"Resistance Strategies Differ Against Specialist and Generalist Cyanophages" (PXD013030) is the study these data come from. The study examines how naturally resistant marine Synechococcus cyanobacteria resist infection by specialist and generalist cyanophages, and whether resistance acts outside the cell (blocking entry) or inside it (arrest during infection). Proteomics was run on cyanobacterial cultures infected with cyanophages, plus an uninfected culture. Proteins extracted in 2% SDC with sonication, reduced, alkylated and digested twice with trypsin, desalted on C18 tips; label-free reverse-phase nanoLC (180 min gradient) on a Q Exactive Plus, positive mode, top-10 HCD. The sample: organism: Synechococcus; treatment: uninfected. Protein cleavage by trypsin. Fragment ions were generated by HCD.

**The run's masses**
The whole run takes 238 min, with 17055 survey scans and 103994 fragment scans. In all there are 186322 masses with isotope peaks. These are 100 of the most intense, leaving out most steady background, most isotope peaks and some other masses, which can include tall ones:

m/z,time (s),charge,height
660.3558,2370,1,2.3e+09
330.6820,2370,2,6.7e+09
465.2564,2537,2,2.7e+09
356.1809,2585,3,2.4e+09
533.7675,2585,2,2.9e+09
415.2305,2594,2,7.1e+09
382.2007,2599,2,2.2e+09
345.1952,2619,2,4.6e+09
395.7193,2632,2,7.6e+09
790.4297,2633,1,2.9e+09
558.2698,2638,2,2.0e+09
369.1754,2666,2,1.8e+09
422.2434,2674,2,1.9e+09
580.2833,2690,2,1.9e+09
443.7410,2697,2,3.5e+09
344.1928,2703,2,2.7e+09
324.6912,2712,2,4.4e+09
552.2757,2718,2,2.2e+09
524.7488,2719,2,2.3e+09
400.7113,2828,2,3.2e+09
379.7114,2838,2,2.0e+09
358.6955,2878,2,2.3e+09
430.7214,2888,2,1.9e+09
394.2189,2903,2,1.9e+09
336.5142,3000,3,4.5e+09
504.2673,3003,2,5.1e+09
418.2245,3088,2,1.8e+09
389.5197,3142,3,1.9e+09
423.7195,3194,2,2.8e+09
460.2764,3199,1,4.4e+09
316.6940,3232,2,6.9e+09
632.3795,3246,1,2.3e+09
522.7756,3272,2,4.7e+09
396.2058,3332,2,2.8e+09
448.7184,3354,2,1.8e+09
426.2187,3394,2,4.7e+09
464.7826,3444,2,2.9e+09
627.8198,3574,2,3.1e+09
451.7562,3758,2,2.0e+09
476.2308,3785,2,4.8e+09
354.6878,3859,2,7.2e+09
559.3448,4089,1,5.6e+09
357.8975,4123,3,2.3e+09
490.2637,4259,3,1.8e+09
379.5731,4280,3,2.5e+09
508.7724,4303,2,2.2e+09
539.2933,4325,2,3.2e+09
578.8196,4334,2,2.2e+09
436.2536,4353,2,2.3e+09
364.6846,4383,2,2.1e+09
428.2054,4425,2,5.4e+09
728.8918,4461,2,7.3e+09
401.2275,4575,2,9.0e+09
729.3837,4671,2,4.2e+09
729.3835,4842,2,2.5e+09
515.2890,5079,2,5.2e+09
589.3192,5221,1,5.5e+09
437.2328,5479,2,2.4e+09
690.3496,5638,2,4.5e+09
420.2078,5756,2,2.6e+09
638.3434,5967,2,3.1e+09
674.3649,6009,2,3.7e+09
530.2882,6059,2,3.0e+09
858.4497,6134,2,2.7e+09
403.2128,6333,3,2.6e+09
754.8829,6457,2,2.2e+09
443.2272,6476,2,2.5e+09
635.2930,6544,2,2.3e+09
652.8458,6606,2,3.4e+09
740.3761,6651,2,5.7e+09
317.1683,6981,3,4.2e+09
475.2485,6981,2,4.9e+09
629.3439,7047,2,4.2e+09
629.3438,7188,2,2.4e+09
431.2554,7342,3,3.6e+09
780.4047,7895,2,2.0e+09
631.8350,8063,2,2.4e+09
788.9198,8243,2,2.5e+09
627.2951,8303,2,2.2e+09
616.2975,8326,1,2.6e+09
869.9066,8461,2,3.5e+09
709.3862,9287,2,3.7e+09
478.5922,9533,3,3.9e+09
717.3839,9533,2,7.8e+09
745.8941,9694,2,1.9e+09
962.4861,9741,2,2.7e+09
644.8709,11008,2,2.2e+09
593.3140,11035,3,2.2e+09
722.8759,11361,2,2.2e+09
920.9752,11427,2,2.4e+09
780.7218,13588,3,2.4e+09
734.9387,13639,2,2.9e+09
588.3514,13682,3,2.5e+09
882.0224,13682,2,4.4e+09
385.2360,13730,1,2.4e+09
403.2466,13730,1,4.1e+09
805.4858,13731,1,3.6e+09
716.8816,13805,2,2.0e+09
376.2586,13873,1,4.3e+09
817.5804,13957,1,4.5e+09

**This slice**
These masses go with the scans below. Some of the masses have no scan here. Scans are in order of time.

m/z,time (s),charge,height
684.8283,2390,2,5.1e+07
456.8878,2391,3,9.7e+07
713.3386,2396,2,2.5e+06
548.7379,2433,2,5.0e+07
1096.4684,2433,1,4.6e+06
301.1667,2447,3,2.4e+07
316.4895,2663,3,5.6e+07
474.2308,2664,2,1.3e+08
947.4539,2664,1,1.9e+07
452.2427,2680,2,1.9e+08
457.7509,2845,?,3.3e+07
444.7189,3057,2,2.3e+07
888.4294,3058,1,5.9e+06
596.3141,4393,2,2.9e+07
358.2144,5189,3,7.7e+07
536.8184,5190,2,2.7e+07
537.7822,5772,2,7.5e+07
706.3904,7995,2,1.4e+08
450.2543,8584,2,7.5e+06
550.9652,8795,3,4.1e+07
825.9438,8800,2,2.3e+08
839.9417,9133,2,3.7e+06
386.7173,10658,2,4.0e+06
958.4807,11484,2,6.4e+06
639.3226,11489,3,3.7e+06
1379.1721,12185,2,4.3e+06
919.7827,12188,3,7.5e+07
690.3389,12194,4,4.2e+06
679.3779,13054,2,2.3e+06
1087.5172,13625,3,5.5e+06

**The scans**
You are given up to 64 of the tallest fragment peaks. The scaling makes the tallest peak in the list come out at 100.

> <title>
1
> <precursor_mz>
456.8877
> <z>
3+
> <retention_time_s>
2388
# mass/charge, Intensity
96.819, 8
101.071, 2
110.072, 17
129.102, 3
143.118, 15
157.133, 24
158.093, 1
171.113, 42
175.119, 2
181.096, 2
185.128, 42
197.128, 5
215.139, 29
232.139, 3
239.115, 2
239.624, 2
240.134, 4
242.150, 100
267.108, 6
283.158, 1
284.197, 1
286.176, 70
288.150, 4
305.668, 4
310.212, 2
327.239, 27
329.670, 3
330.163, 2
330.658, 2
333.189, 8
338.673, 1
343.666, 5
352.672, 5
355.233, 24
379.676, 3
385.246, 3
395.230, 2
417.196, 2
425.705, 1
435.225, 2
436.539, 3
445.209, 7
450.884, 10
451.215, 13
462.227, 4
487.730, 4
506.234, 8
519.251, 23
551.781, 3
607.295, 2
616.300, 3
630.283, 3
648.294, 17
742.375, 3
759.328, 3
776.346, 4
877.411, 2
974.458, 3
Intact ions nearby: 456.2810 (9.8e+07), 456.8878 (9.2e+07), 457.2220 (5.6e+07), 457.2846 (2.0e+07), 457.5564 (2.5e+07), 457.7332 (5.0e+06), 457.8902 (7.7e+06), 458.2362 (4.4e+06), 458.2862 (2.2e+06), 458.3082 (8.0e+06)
Leading candidate: HEKPTQEGETGR
Est. probability: 0.99
Other contenders: none
Annotated peaks: y1 (175.119), y2 (232.139), y3 (333.189), y4 (462.227), y5 (519.251), y6 (648.294), y7 (776.346), y8 (877.411), y9 (974.458), y9^2+ (487.730), y10^2+ (551.781), y11^2+ (616.300), b2 (267.108), b7^2+ (425.705), y1-NH3 (158.093), y4-NH3 (445.209), y6-H2O (630.283), y7-NH3 (759.328), y7-H2O^2+ (379.676), y11-H2O^2+ (607.295), b5-H2O^2+ (288.150), b6-NH3^2+ (352.672), b7-NH3^2+ (417.196), a2 (239.115), prec-H2O^3+ (450.884), prec-NH3^3+ (451.215), immonium Q (101.071), immonium H (110.072)

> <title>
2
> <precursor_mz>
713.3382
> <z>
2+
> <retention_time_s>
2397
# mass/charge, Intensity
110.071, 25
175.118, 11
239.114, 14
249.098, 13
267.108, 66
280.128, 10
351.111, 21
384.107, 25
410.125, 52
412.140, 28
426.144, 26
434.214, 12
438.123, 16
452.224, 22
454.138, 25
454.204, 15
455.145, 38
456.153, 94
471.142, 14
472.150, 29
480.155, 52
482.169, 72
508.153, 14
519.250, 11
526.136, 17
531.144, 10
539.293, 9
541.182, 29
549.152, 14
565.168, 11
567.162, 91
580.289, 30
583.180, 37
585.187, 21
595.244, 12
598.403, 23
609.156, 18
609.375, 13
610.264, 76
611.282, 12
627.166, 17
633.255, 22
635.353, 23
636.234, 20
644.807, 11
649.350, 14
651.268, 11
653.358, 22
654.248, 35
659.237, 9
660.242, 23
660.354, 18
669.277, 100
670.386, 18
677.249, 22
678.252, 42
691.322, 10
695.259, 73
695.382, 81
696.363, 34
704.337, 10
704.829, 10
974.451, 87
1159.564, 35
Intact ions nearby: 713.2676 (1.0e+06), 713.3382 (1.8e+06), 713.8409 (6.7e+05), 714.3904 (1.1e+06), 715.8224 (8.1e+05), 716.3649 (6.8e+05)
Leading candidate: HEK(+57.02)PTQEGETGR
Est. probability: 0.40
Other contenders: none
Annotated peaks: y1 (175.118), y5 (519.250), y9 (974.451), y10 (1159.564), y10^2+ (580.289), y11^2+ (644.807), b2 (267.108), b3 (452.224), b2-H2O (249.098), b3-H2O (434.214), a2 (239.114), prec-H2O^2+ (704.337), prec-NH3^2+ (704.829), immonium H (110.071)

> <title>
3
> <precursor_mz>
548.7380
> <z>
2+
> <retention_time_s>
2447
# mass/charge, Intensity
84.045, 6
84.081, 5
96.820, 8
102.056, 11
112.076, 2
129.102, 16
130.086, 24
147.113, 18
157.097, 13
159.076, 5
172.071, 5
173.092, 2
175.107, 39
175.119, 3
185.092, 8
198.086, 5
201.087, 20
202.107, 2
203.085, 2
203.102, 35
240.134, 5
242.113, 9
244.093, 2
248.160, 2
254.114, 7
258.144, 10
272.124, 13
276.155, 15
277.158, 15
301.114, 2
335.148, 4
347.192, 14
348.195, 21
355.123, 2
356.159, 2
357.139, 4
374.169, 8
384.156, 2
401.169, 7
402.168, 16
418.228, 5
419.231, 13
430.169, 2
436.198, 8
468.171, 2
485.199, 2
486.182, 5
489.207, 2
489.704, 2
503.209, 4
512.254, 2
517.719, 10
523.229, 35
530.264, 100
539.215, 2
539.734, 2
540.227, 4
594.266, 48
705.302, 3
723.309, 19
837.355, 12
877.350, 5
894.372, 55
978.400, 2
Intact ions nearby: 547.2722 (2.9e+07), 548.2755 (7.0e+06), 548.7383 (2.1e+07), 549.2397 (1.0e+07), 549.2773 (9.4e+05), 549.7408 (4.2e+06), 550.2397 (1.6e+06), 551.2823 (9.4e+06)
Leading candidate: TTGNEASTC(+57.02)R
Est. probability: 0.99
Other contenders: none
Annotated peaks: y1 (175.119), y2 (335.148), y3 (436.198), y4 (523.229), y5 (594.266), y6 (723.309), y7 (837.355), y8 (894.372), b2 (203.102), b4 (374.169), b5 (503.209), y6-H2O (705.302), y8-NH3 (877.350), y9-NH3 (978.400), y9-H2O^2+ (489.207), y9-NH3^2+ (489.704), b2-H2O (185.092), b3-H2O (242.113), b4-H2O (356.159), b4-NH3 (357.139), b5-H2O (485.199), b5-NH3 (486.182), a2 (175.107), prec-H2O^2+ (539.734), prec-NH3^2+ (540.227), internal TG (159.076), internal GN (172.071), internal EA-CO (173.092), internal EA (201.087), internal NE (244.093), internal GNE (301.114), immonium E-H2O (84.045), immonium E (102.056)

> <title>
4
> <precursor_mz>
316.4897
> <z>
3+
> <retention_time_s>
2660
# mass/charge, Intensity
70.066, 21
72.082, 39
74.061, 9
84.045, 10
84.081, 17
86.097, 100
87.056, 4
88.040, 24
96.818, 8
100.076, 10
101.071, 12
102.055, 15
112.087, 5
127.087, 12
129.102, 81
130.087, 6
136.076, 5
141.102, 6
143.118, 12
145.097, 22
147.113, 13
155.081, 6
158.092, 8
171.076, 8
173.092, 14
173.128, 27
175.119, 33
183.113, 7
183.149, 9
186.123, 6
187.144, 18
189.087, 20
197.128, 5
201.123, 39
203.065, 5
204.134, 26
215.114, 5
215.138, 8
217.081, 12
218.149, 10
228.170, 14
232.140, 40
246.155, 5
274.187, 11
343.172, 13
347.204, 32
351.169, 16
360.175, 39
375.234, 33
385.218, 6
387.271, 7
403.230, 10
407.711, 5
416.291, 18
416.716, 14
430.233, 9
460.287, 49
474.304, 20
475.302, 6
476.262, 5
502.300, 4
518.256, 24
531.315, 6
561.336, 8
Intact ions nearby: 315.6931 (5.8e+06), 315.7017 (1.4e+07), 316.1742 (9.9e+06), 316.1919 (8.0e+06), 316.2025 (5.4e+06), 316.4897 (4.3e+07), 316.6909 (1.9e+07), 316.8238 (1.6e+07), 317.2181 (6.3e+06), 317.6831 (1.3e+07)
Leading candidate: DLRDSEGR
Est. probability: 0.99
Other contenders: none
Annotated peaks: y1 (175.119), y2 (232.140), y6^2+ (360.175), y7^2+ (416.716), b3 (385.218), y1-NH3 (158.092), y2-NH3 (215.114), y3-H2O (343.172), y6-H2O^2+ (351.169), y7-H2O^2+ (407.711), a1 (88.040), a2 (201.123), immonium E-H2O (84.045), immonium L/I (86.097), immonium E (102.055), immonium R-NH3 (112.087)

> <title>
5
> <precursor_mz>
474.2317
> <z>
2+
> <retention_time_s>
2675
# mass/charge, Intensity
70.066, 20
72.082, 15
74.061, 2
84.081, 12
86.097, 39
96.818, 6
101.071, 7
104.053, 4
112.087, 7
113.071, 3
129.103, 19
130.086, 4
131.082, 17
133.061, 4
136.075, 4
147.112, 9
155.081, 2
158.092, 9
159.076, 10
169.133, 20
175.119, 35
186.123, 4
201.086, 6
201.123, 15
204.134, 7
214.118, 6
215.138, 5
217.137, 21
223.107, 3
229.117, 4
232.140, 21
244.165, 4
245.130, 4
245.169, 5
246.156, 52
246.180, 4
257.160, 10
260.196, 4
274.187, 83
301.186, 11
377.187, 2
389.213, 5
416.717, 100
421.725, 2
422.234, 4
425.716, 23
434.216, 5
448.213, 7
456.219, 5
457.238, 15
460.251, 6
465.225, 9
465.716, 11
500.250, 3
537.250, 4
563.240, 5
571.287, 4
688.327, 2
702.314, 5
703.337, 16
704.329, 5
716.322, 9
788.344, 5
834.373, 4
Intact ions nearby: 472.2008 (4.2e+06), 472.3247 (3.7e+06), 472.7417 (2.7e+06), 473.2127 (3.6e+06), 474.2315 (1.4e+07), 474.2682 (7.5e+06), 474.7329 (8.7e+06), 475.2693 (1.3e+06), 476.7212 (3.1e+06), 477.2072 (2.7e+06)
The same neutral mass as scan 4, in a different charge state and at about the same time. Shared peaks include that scan's y1, y2 and y7^2+.
Leading candidate: DLRDSEGR
Est. probability: 0.99
Other contenders: none
Annotated peaks: y1 (175.119), y2 (232.140), y4 (448.213), y5 (563.240), y7^2+ (416.717), b2 (229.117), b4 (500.250), b6 (716.322), y1-NH3 (158.092), y6-NH3 (702.314), a2 (201.123), a6 (688.327), prec-H2O^2+ (465.225), prec-NH3^2+ (465.716), immonium L/I (86.097), immonium R-NH3 (112.087)

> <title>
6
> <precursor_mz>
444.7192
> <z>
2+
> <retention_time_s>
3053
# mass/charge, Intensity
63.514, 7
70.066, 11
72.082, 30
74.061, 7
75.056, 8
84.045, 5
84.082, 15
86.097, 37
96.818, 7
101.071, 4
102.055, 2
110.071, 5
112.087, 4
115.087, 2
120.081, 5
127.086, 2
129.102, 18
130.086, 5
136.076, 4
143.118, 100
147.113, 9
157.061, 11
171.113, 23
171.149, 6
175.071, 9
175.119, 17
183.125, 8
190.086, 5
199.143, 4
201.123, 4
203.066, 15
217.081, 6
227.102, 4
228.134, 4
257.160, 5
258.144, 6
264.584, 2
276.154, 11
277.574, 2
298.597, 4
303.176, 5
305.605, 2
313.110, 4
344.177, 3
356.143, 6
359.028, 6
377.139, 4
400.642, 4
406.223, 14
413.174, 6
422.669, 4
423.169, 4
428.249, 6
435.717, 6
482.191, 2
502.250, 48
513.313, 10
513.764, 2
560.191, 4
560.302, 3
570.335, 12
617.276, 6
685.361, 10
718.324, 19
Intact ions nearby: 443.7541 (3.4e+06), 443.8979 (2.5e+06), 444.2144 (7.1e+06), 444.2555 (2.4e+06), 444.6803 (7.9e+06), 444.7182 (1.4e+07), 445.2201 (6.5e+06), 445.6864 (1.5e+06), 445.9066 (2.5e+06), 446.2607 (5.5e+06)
Leading candidate: GITDPEEK
Est. probability: 0.99
Other contenders: none
Annotated peaks: y1 (147.113), y2 (276.154), y4 (502.250), y5 (617.276), y6 (718.324), b2 (171.113), y1-H2O (129.102), y1-NH3 (130.086), y2-H2O (258.144), a2 (143.118), prec-H2O^2+ (435.717), internal TD (217.081), internal PE (227.102), internal PEE (356.143), immonium P (70.066), immonium T (74.061), immonium E-H2O (84.045), immonium K-NH3 (84.082), immonium L/I (86.097), immonium E (102.055)

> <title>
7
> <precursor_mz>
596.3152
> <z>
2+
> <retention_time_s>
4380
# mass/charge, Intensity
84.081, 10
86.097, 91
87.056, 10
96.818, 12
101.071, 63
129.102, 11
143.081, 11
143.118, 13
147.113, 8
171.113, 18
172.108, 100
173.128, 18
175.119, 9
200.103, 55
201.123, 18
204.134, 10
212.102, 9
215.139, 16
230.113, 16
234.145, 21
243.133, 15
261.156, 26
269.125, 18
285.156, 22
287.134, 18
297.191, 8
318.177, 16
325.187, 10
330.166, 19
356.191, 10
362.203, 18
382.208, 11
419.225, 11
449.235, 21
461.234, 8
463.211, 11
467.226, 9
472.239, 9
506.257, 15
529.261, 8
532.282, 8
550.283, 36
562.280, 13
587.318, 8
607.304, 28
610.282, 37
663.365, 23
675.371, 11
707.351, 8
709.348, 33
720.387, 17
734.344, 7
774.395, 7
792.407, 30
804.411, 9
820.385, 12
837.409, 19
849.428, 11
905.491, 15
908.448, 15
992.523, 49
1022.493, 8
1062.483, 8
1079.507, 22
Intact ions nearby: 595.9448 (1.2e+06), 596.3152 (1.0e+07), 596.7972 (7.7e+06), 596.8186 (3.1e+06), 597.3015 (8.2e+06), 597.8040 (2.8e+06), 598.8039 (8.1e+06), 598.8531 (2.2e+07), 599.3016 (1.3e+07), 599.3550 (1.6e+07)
Leading candidate: TLPTATSTTNGK
Est. probability: 0.85
Other contenders: none
Annotated peaks: y1 (147.113), y2 (204.134), y3 (318.177), y4 (419.225), y6 (607.304), b2 (215.139), y1-H2O (129.102), immonium K-NH3 (84.081), immonium L/I (86.097), immonium N (87.056)

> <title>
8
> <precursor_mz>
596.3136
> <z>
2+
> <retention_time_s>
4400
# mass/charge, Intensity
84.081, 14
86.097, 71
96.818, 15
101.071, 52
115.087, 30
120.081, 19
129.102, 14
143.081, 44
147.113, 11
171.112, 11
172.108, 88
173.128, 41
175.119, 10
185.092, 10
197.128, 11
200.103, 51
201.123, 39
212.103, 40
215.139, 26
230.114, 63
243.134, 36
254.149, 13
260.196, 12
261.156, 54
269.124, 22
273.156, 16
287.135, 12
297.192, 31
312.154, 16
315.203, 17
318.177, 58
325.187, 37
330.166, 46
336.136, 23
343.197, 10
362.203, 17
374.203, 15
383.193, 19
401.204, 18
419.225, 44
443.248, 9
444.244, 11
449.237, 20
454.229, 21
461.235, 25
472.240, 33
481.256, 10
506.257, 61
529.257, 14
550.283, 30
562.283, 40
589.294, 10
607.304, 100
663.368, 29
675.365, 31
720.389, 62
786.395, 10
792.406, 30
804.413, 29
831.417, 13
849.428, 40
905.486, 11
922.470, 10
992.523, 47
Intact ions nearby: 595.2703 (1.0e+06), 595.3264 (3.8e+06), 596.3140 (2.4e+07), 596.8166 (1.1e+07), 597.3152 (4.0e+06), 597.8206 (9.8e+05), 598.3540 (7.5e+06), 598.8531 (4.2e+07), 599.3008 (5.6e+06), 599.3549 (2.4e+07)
Same precursor as scan 7 and at about the same time. The peaks in common include scan 7's b2, y1, y3, y4 and y6.
Leading candidate: TLPTATSTTNGK
Est. probability: 0.75
Other contenders: none
Annotated peaks: y1 (147.113), y3 (318.177), y4 (419.225), y6 (607.304), b2 (215.139), y1-H2O (129.102), y6-H2O (589.294), b2-H2O (197.128), immonium K-NH3 (84.081), immonium L/I (86.097)

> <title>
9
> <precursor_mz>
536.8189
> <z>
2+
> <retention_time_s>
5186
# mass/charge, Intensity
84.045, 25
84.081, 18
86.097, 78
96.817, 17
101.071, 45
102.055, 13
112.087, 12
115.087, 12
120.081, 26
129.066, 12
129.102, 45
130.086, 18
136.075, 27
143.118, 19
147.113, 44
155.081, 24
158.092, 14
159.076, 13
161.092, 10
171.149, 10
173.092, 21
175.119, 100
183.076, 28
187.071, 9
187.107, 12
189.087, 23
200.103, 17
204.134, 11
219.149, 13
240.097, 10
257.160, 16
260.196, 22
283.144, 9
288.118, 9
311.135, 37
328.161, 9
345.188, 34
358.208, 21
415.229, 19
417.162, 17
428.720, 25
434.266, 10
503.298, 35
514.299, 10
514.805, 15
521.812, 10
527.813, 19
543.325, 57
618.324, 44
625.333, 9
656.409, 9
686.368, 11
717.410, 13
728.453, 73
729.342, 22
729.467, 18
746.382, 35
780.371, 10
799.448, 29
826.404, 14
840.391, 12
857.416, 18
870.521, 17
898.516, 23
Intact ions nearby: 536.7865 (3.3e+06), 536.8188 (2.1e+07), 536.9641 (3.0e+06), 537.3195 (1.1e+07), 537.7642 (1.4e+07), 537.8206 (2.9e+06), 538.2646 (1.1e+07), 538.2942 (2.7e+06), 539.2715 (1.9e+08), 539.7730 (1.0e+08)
Leading candidate: STRPMLLVR
Est. probability: 0.98
Other contenders: none
Annotated peaks: y1 (175.119), y6 (728.453), b2 (189.087), b3 (345.188), b6 (686.368), b7 (799.448), b8 (898.516), y1-NH3 (158.092), y2-NH3 (257.160), y7-NH3^2+ (434.266), b3-NH3 (328.161), a2 (161.092), a8 (870.521), prec-H2O^2+ (527.813), immonium L/I (86.097), immonium R-NH3 (112.087)

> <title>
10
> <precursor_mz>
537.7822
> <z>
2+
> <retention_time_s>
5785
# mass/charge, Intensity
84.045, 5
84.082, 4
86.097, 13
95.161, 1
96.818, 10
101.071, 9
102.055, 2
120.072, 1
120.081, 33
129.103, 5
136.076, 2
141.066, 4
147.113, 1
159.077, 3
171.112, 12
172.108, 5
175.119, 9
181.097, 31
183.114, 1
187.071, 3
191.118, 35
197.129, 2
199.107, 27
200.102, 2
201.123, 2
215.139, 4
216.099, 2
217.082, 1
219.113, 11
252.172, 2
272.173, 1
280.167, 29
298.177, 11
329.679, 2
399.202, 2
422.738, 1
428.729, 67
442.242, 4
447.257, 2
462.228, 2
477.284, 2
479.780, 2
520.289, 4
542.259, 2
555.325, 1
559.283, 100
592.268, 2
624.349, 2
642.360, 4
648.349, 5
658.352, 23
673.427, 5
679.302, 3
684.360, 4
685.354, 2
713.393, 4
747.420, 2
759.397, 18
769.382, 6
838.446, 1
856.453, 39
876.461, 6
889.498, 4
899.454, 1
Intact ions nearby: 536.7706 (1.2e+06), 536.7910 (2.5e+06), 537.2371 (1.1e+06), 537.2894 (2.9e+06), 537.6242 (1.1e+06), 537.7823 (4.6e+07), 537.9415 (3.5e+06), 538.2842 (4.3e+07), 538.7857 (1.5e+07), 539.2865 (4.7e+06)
Leading candidate: AFPTVPASER
Est. probability: 0.99
Other contenders: none
Annotated peaks: y1 (175.119), y4 (462.228), y5 (559.283), y6 (658.352), y6^2+ (329.679), y7 (759.397), y8 (856.453), y8^2+ (428.729), b2 (219.113), y5-NH3 (542.259), y8-H2O (838.446), b4-H2O (399.202), a2 (191.118), internal AS-H2O (141.066), internal AS (159.077), internal PT-CO (171.112), internal PT-H2O (181.097), internal TV-H2O (183.114), internal VP (197.129), internal PT (199.107), internal TV (201.123), internal SE (217.082), internal PTV-H2O (280.167), internal PTV (298.177), immonium E-H2O (84.045), immonium E (102.055), immonium F (120.081)

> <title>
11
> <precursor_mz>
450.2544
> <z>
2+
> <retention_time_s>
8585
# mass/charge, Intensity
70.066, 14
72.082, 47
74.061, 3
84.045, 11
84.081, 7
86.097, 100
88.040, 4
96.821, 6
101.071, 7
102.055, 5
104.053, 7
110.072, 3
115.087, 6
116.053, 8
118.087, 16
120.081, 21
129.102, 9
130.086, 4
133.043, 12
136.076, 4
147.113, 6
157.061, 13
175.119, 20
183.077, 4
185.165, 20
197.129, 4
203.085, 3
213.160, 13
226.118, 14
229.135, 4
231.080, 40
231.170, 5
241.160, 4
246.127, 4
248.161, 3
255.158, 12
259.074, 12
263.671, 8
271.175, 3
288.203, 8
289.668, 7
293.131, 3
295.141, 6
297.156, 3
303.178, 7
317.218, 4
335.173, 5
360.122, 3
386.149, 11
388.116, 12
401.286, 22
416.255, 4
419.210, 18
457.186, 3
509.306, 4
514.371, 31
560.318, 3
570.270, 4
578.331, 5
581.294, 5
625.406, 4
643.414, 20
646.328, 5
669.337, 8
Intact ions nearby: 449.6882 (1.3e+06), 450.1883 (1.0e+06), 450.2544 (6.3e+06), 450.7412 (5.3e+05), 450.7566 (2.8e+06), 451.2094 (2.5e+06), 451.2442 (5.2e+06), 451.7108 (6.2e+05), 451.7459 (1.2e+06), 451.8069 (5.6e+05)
Leading candidate: VIAPQC(+57.02)LV
Est. probability: 0.35
Other contenders: none
Annotated peaks: y1 (118.087), y2 (231.170), b2 (213.160), b5 (509.306), b6 (669.337), a2 (185.165), internal APQ (297.156), internal PQC(+57.02) (386.149), internal APQC(+57.02) (457.186), immonium P (70.066), immonium V (72.082), immonium Q-NH3 (84.045), immonium L/I (86.097), immonium Q (101.071), immonium C(cam) (133.043)

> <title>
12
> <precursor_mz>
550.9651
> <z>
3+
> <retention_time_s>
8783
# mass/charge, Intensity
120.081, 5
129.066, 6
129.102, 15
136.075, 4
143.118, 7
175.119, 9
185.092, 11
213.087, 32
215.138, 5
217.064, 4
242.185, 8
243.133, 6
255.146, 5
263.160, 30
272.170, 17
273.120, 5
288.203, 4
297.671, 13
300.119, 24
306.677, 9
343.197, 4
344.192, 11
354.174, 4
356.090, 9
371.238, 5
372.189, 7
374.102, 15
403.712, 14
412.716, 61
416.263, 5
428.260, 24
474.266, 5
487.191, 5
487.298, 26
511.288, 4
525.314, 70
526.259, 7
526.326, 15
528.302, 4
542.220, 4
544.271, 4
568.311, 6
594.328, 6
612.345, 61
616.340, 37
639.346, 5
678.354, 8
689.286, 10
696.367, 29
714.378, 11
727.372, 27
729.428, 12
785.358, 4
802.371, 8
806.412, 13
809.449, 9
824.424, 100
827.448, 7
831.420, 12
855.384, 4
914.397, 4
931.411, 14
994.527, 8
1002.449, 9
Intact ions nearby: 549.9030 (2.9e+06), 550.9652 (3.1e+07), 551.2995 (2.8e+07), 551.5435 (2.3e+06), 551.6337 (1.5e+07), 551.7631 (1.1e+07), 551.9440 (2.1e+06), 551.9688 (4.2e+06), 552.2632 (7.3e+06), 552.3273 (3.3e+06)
Leading candidate: AGSGVATLGLPDSPGVPR
Est. probability: 0.99
Other contenders: none
Annotated peaks: y1 (175.119), y2 (272.170), y3 (371.238), y4 (428.260), y5 (525.314), y5^2+ (263.160), y6 (612.345), y6^2+ (306.677), y7 (727.372), y8 (824.424), y8^2+ (412.716), y10 (994.527), b2 (129.066), b4 (273.120), b5 (372.189), b7 (544.271), b9 (714.378), y2-NH3 (255.146), y6-H2O (594.328), y6-H2O^2+ (297.671), y8-H2O (806.412), y8-H2O^2+ (403.712), b5-H2O (354.174), b7-H2O (526.259), b8-H2O (639.346), b9-H2O (696.367), b10-H2O (809.449), a5 (344.192), internal SP (185.092), internal PD (213.087), internal TL (215.138), internal PDS (300.119), internal ATLG (343.197)

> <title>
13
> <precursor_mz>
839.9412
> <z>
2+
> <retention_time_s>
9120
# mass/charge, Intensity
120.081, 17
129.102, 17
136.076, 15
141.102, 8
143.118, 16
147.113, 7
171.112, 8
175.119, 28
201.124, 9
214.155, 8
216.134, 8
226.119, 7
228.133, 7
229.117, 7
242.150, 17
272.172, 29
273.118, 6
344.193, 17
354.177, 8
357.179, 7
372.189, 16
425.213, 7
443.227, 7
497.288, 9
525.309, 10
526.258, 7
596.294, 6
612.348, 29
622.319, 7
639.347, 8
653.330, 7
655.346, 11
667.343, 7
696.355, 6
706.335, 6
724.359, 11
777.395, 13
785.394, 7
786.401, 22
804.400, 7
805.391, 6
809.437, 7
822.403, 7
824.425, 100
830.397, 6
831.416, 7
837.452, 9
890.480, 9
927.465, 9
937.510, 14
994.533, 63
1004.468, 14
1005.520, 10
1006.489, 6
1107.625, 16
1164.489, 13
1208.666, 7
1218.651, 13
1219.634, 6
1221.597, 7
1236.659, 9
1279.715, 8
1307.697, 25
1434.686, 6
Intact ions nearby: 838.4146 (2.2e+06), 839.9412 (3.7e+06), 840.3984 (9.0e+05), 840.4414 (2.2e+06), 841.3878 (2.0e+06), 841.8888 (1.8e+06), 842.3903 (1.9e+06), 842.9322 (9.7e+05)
Compared with scan 12, this peptide measures about 27.99 Da heavier. The peaks in common include scan 12's b4, b5, y1, y2, y6, y8 and y10.
Leading candidate: AGSGVAT(+27.99)LGLPDSPGVPR
Est. probability: 0.90
Other contenders: none
Annotated peaks: y1 (175.119), y2 (272.172), y6 (612.348), y8 (824.425), y9 (937.510), y10 (994.533), y11 (1107.625), y12 (1236.659), y13 (1307.697), b4 (273.118), b5 (372.189), b6 (443.227), y12-H2O (1218.651), y12-NH3 (1219.634), b5-H2O (354.177), b6-H2O (425.213), b8-H2O (667.343), b9-H2O (724.359), b10-H2O (837.452), a5 (344.193), internal VA-CO (143.118), internal VA (171.112), internal GVA (228.133), internal GVAT(+27.99) (357.179)

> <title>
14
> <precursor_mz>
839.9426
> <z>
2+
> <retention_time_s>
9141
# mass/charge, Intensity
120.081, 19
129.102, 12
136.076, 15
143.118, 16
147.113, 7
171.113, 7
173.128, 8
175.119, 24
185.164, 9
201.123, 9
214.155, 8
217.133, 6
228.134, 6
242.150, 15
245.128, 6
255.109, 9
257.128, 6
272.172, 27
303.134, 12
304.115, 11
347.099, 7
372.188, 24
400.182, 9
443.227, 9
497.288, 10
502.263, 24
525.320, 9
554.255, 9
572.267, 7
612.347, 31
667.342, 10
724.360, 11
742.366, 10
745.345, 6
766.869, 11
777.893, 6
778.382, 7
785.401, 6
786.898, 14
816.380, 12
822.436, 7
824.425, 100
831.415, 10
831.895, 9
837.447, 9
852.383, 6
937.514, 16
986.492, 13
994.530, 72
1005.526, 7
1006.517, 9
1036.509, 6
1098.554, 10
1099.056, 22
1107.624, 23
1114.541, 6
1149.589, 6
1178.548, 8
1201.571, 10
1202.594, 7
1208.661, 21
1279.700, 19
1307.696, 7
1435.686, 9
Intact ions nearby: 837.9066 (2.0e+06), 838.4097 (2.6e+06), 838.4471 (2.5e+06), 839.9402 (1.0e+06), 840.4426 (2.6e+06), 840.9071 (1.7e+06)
Same precursor as scan 13 and at about the same time. A modification may sit on another residue here, which would move the fragments between the two sites. Shared peaks include scan 13's y1, y2, y6, y8, y9, y10 and y11.
Leading candidate: AGS(+27.99)GVATLGLPDSPGVPR
Est. probability: 0.55
Other contenders: AGSGVAT(+27.99)LGLPDSPGVPR (prob. 0.25)
Annotated peaks (top candidate): y1 (175.119), y2 (272.172), y6 (612.347), y8 (824.425), y9 (937.514), y10 (994.530), y11 (1107.624), y12 (1208.661), y13 (1279.700), b5 (400.182), b7 (572.267), b9 (742.366), b7-H2O (554.255), b8-H2O (667.342), b9-H2O (724.360), b10-H2O (837.447), a5 (372.188), internal VA-CO (143.118), internal VA (171.113), internal GVA (228.134)

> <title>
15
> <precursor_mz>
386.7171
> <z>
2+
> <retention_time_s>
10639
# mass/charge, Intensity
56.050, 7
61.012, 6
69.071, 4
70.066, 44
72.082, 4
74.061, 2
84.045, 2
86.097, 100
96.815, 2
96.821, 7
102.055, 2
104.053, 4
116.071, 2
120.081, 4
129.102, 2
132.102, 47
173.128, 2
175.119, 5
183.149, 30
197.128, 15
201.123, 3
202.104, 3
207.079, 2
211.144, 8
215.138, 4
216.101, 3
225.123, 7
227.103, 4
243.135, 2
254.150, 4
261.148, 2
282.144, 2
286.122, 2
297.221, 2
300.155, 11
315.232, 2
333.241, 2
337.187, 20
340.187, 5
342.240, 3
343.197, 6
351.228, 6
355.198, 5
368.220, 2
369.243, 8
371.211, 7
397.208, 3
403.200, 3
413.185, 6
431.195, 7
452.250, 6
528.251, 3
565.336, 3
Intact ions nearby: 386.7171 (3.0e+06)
Leading candidate: ELGMPII
Est. probability: 0.85
Other contenders: none
Annotated peaks: y1 (132.102), y3 (342.240), b2 (243.135), b3 (300.155), b4 (431.195), b5 (528.251), b2-H2O (225.123), b3-H2O (282.144), b4-H2O (413.185), a1 (102.055), a2 (215.138), a4 (403.200), internal PI-CO (183.149), internal PI (211.144), internal GMP (286.122), immonium P (70.066), immonium E-H2O (84.045), immonium L/I (86.097), immonium M (104.053)

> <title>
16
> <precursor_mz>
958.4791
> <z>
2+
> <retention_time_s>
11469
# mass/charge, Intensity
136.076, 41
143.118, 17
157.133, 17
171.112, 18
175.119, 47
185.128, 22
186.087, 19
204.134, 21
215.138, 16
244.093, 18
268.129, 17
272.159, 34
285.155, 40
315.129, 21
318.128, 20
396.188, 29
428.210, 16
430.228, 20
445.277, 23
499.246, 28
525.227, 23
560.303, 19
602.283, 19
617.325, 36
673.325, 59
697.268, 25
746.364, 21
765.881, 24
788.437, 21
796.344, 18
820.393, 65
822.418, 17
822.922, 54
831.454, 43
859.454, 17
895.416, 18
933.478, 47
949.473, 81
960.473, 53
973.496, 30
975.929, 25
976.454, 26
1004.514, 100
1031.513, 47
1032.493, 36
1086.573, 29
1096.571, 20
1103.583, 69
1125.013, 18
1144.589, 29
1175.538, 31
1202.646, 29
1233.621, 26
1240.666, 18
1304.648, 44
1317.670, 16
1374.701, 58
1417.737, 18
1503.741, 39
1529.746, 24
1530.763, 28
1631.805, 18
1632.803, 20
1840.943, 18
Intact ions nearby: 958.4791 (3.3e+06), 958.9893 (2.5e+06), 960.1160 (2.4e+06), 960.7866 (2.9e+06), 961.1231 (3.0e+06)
Leading candidate: QGVQEGDVVALFAENSPR
Est. probability: 0.99
Other contenders: none
Annotated peaks: y1 (175.119), y5 (602.283), y6 (673.325), y7 (820.393), y8 (933.478), y9 (1004.514), y10 (1103.583), y11 (1202.646), y12 (1317.670), y13 (1374.701), y14 (1503.741), y15 (1631.805), b2 (186.087), b3 (285.155), b11 (1096.571), b3-NH3 (268.129), b4-NH3 (396.188), b5-NH3 (525.227), b8-NH3 (796.344), b9-NH3 (895.416), prec-H2O^2+ (949.473), internal VA-CO (143.118), internal AL-CO (157.133), internal VA (171.112), internal AL (185.128), internal EN (244.093), internal QEG (315.129), y15 13C (1632.803)

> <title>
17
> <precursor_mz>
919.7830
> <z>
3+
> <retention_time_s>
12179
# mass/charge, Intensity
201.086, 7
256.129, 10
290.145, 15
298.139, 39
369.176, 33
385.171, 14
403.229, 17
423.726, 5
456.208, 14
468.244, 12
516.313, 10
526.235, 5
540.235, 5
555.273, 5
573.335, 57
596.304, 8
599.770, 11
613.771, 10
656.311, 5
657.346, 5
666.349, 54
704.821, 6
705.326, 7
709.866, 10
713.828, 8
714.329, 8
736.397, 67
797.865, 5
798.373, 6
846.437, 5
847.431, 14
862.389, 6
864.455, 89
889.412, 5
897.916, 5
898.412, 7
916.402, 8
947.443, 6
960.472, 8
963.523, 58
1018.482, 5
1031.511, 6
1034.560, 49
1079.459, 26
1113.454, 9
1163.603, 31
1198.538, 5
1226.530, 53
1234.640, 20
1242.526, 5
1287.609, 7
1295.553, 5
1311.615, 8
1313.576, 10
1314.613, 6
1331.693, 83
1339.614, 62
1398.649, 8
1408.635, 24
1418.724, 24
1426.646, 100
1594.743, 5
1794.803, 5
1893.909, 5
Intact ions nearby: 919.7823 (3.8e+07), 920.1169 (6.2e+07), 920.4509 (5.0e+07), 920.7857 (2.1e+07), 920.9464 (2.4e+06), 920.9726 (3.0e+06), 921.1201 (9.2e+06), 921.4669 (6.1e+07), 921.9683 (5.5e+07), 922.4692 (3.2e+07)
Leading candidate: IAEDTDRDYFLSPAEAVQYGLIDR
Est. probability: 0.99
Other contenders: none
Annotated peaks: y2 (290.145), y3 (403.229), y4 (516.313), y5 (573.335), y6 (736.397), y7 (864.455), y8 (963.523), y9 (1034.560), y10 (1163.603), y11 (1234.640), y12 (1331.693), y12^2+ (666.349), y13 (1418.724), y13^2+ (709.866), b8 (916.402), b9 (1079.459), b9^2+ (540.235), b10 (1226.530), b10^2+ (613.771), b11 (1339.614), b12 (1426.646), b12^2+ (713.828), b14 (1594.743), b14^2+ (797.865), b15^2+ (862.389), b16 (1794.803), b16^2+ (897.916), b17^2+ (947.443), y7-NH3 (847.431), y7-H2O^2+ (423.726), y12-H2O^2+ (657.346), b12-H2O (1408.635), b12-H2O^2+ (704.821), a10 (1198.538), a11 (1311.615), a12 (1398.649), internal AE (201.086), internal SPA (256.129), internal PAE (298.139), internal PAEA (369.176), internal SPAE (385.171), internal PAEAV (468.244), internal PAEAVQ (596.304), b12-H2O^2+ 13C (705.326), b12^2+ 13C (714.329), b14^2+ 13C (798.373), b16^2+ 13C (898.412)

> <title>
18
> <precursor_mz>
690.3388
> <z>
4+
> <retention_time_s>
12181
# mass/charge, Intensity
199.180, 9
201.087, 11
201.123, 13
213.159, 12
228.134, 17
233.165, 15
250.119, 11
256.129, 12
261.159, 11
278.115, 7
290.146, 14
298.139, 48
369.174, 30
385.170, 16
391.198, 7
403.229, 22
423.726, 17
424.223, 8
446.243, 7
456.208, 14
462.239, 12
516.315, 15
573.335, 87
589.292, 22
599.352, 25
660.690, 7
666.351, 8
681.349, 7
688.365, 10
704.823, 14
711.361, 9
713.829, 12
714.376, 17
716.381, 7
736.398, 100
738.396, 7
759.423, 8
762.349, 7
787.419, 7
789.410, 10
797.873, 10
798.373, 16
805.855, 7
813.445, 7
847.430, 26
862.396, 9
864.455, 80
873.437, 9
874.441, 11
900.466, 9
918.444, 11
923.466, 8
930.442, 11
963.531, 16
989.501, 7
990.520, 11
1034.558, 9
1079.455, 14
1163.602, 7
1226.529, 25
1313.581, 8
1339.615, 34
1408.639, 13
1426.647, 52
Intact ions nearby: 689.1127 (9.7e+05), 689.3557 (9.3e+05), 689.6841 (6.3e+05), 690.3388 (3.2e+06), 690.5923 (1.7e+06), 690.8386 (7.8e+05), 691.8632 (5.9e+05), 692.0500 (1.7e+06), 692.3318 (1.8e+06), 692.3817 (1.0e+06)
Leading candidate: IAEDTDRDYFLSPAEAVQYGLIDR as its M+1 isotope
Est. probability: 0.99
Other contenders: none
Annotated peaks: y2 (290.146), y3 (403.229), y4 (516.315), y5 (573.335), y6 (736.398), y7 (864.455), y8 (963.531), y9 (1034.558), y10 (1163.602), y12^2+ (666.351), b9 (1079.455), b10 (1226.529), b11 (1339.615), b12 (1426.647), b12^2+ (713.829), b13^2+ (762.349), b14^2+ (797.873), b15^2+ (862.396), y7-NH3 (847.430), y7-H2O^2+ (423.726), y7-NH3^2+ (424.223), b12-H2O (1408.639), b12-H2O^2+ (704.823), internal AE (201.087), internal LS (201.123), internal VQ (228.134), internal FL-CO (233.165), internal SPA (256.129), internal FL (261.159), internal PAE (298.139), internal PAEA (369.174), internal SPAE (385.170), internal VQY (391.198), b14^2+ 13C (798.373)

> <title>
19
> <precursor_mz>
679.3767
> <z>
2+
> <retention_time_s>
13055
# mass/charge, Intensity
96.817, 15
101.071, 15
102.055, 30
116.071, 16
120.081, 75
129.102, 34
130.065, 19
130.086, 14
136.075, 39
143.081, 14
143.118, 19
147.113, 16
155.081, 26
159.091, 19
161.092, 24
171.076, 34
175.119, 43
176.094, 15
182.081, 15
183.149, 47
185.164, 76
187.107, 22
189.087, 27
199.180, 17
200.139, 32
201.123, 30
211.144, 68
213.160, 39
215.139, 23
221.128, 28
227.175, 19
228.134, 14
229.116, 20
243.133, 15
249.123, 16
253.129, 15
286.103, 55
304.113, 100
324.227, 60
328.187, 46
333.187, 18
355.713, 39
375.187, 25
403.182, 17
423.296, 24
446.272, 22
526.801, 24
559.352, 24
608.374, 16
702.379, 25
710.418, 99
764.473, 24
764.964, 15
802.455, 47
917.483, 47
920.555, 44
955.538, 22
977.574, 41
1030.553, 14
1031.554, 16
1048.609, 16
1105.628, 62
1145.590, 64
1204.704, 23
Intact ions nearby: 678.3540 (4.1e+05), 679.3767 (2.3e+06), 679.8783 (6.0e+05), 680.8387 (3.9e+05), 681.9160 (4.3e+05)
Leading candidate: VLDLDGWLLASR
Est. probability: 0.99
Other contenders: none
Annotated peaks: y1 (175.119), y3 (333.187), y4 (446.272), y5 (559.352), y7 (802.455), y8 (917.483), y10 (1145.590), b2 (213.160), b3 (328.187), a2 (185.164), immonium W (159.091)

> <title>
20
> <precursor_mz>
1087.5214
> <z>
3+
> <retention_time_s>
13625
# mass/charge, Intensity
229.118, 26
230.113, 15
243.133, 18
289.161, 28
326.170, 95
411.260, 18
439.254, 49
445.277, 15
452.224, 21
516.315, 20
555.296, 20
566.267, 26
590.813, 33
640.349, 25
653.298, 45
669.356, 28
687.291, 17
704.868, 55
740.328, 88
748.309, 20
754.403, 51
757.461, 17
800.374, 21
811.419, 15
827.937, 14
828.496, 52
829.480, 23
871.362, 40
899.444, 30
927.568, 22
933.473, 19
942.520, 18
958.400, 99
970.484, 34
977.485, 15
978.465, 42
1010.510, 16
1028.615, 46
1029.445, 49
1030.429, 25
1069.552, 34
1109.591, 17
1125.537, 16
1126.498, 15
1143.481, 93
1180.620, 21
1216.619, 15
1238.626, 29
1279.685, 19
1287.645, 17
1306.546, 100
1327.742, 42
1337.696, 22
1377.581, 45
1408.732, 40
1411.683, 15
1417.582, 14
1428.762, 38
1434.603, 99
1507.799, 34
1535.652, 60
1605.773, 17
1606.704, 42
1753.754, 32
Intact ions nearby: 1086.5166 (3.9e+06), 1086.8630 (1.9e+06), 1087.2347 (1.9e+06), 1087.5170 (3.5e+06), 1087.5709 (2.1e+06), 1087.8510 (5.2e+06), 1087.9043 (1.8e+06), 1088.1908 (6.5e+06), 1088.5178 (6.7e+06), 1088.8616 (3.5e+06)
Leading candidate: DLPLPTTQSGDIVAVFATGAYNASMSSNYNR
Est. probability: 0.99
Other contenders: none
Annotated peaks: y2 (289.161), y3 (452.224), y4 (566.267), y5 (653.298), y6 (740.328), y7 (871.362), y8 (958.400), y9 (1029.445), y10 (1143.481), y11 (1306.546), y12 (1377.581), y13 (1434.603), y14 (1535.652), y16 (1753.754), b2 (229.118), b3 (326.170), b4 (439.254), b10 (1010.510), b11 (1125.537), b12 (1238.626), b13 (1337.696), b14 (1408.732), b15 (1507.799), y13-NH3 (1417.582), a4 (411.260), internal TQ (230.113)

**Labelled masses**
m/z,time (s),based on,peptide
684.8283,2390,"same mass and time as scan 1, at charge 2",HEKPTQEGETGR
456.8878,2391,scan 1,HEKPTQEGETGR
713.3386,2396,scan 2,HEK(+57.02)PTQEGETGR (only a guess)
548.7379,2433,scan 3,TTGNEASTC(+57.02)R
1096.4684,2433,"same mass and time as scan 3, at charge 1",TTGNEASTC(+57.02)R
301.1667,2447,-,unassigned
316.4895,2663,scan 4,DLRDSEGR
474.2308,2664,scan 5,DLRDSEGR
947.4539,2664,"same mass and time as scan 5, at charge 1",DLRDSEGR
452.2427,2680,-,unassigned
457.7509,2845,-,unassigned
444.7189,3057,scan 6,GITDPEEK
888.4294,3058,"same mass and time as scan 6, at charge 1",GITDPEEK
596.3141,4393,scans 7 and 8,TLPTATSTTNGK
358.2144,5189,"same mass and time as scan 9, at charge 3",STRPMLLVR
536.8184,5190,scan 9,STRPMLLVR
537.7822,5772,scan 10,AFPTVPASER
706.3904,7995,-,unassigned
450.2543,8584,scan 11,VIAPQC(+57.02)LV (only a guess)
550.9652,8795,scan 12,AGSGVATLGLPDSPGVPR
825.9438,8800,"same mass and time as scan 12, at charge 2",AGSGVATLGLPDSPGVPR
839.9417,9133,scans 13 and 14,AGSGVAT(+27.99)LGLPDSPGVPR
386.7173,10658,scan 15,ELGMPII
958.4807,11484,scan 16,QGVQEGDVVALFAENSPR
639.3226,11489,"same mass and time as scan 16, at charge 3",QGVQEGDVVALFAENSPR
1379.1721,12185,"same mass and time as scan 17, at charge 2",IAEDTDRDYFLSPAEAVQYGLIDR
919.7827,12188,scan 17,IAEDTDRDYFLSPAEAVQYGLIDR
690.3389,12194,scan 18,IAEDTDRDYFLSPAEAVQYGLIDR as its M+1 isotope
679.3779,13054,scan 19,VLDLDGWLLASR
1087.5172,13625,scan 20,DLPLPTTQSGDIVAVFATGAYNASMSSNYNR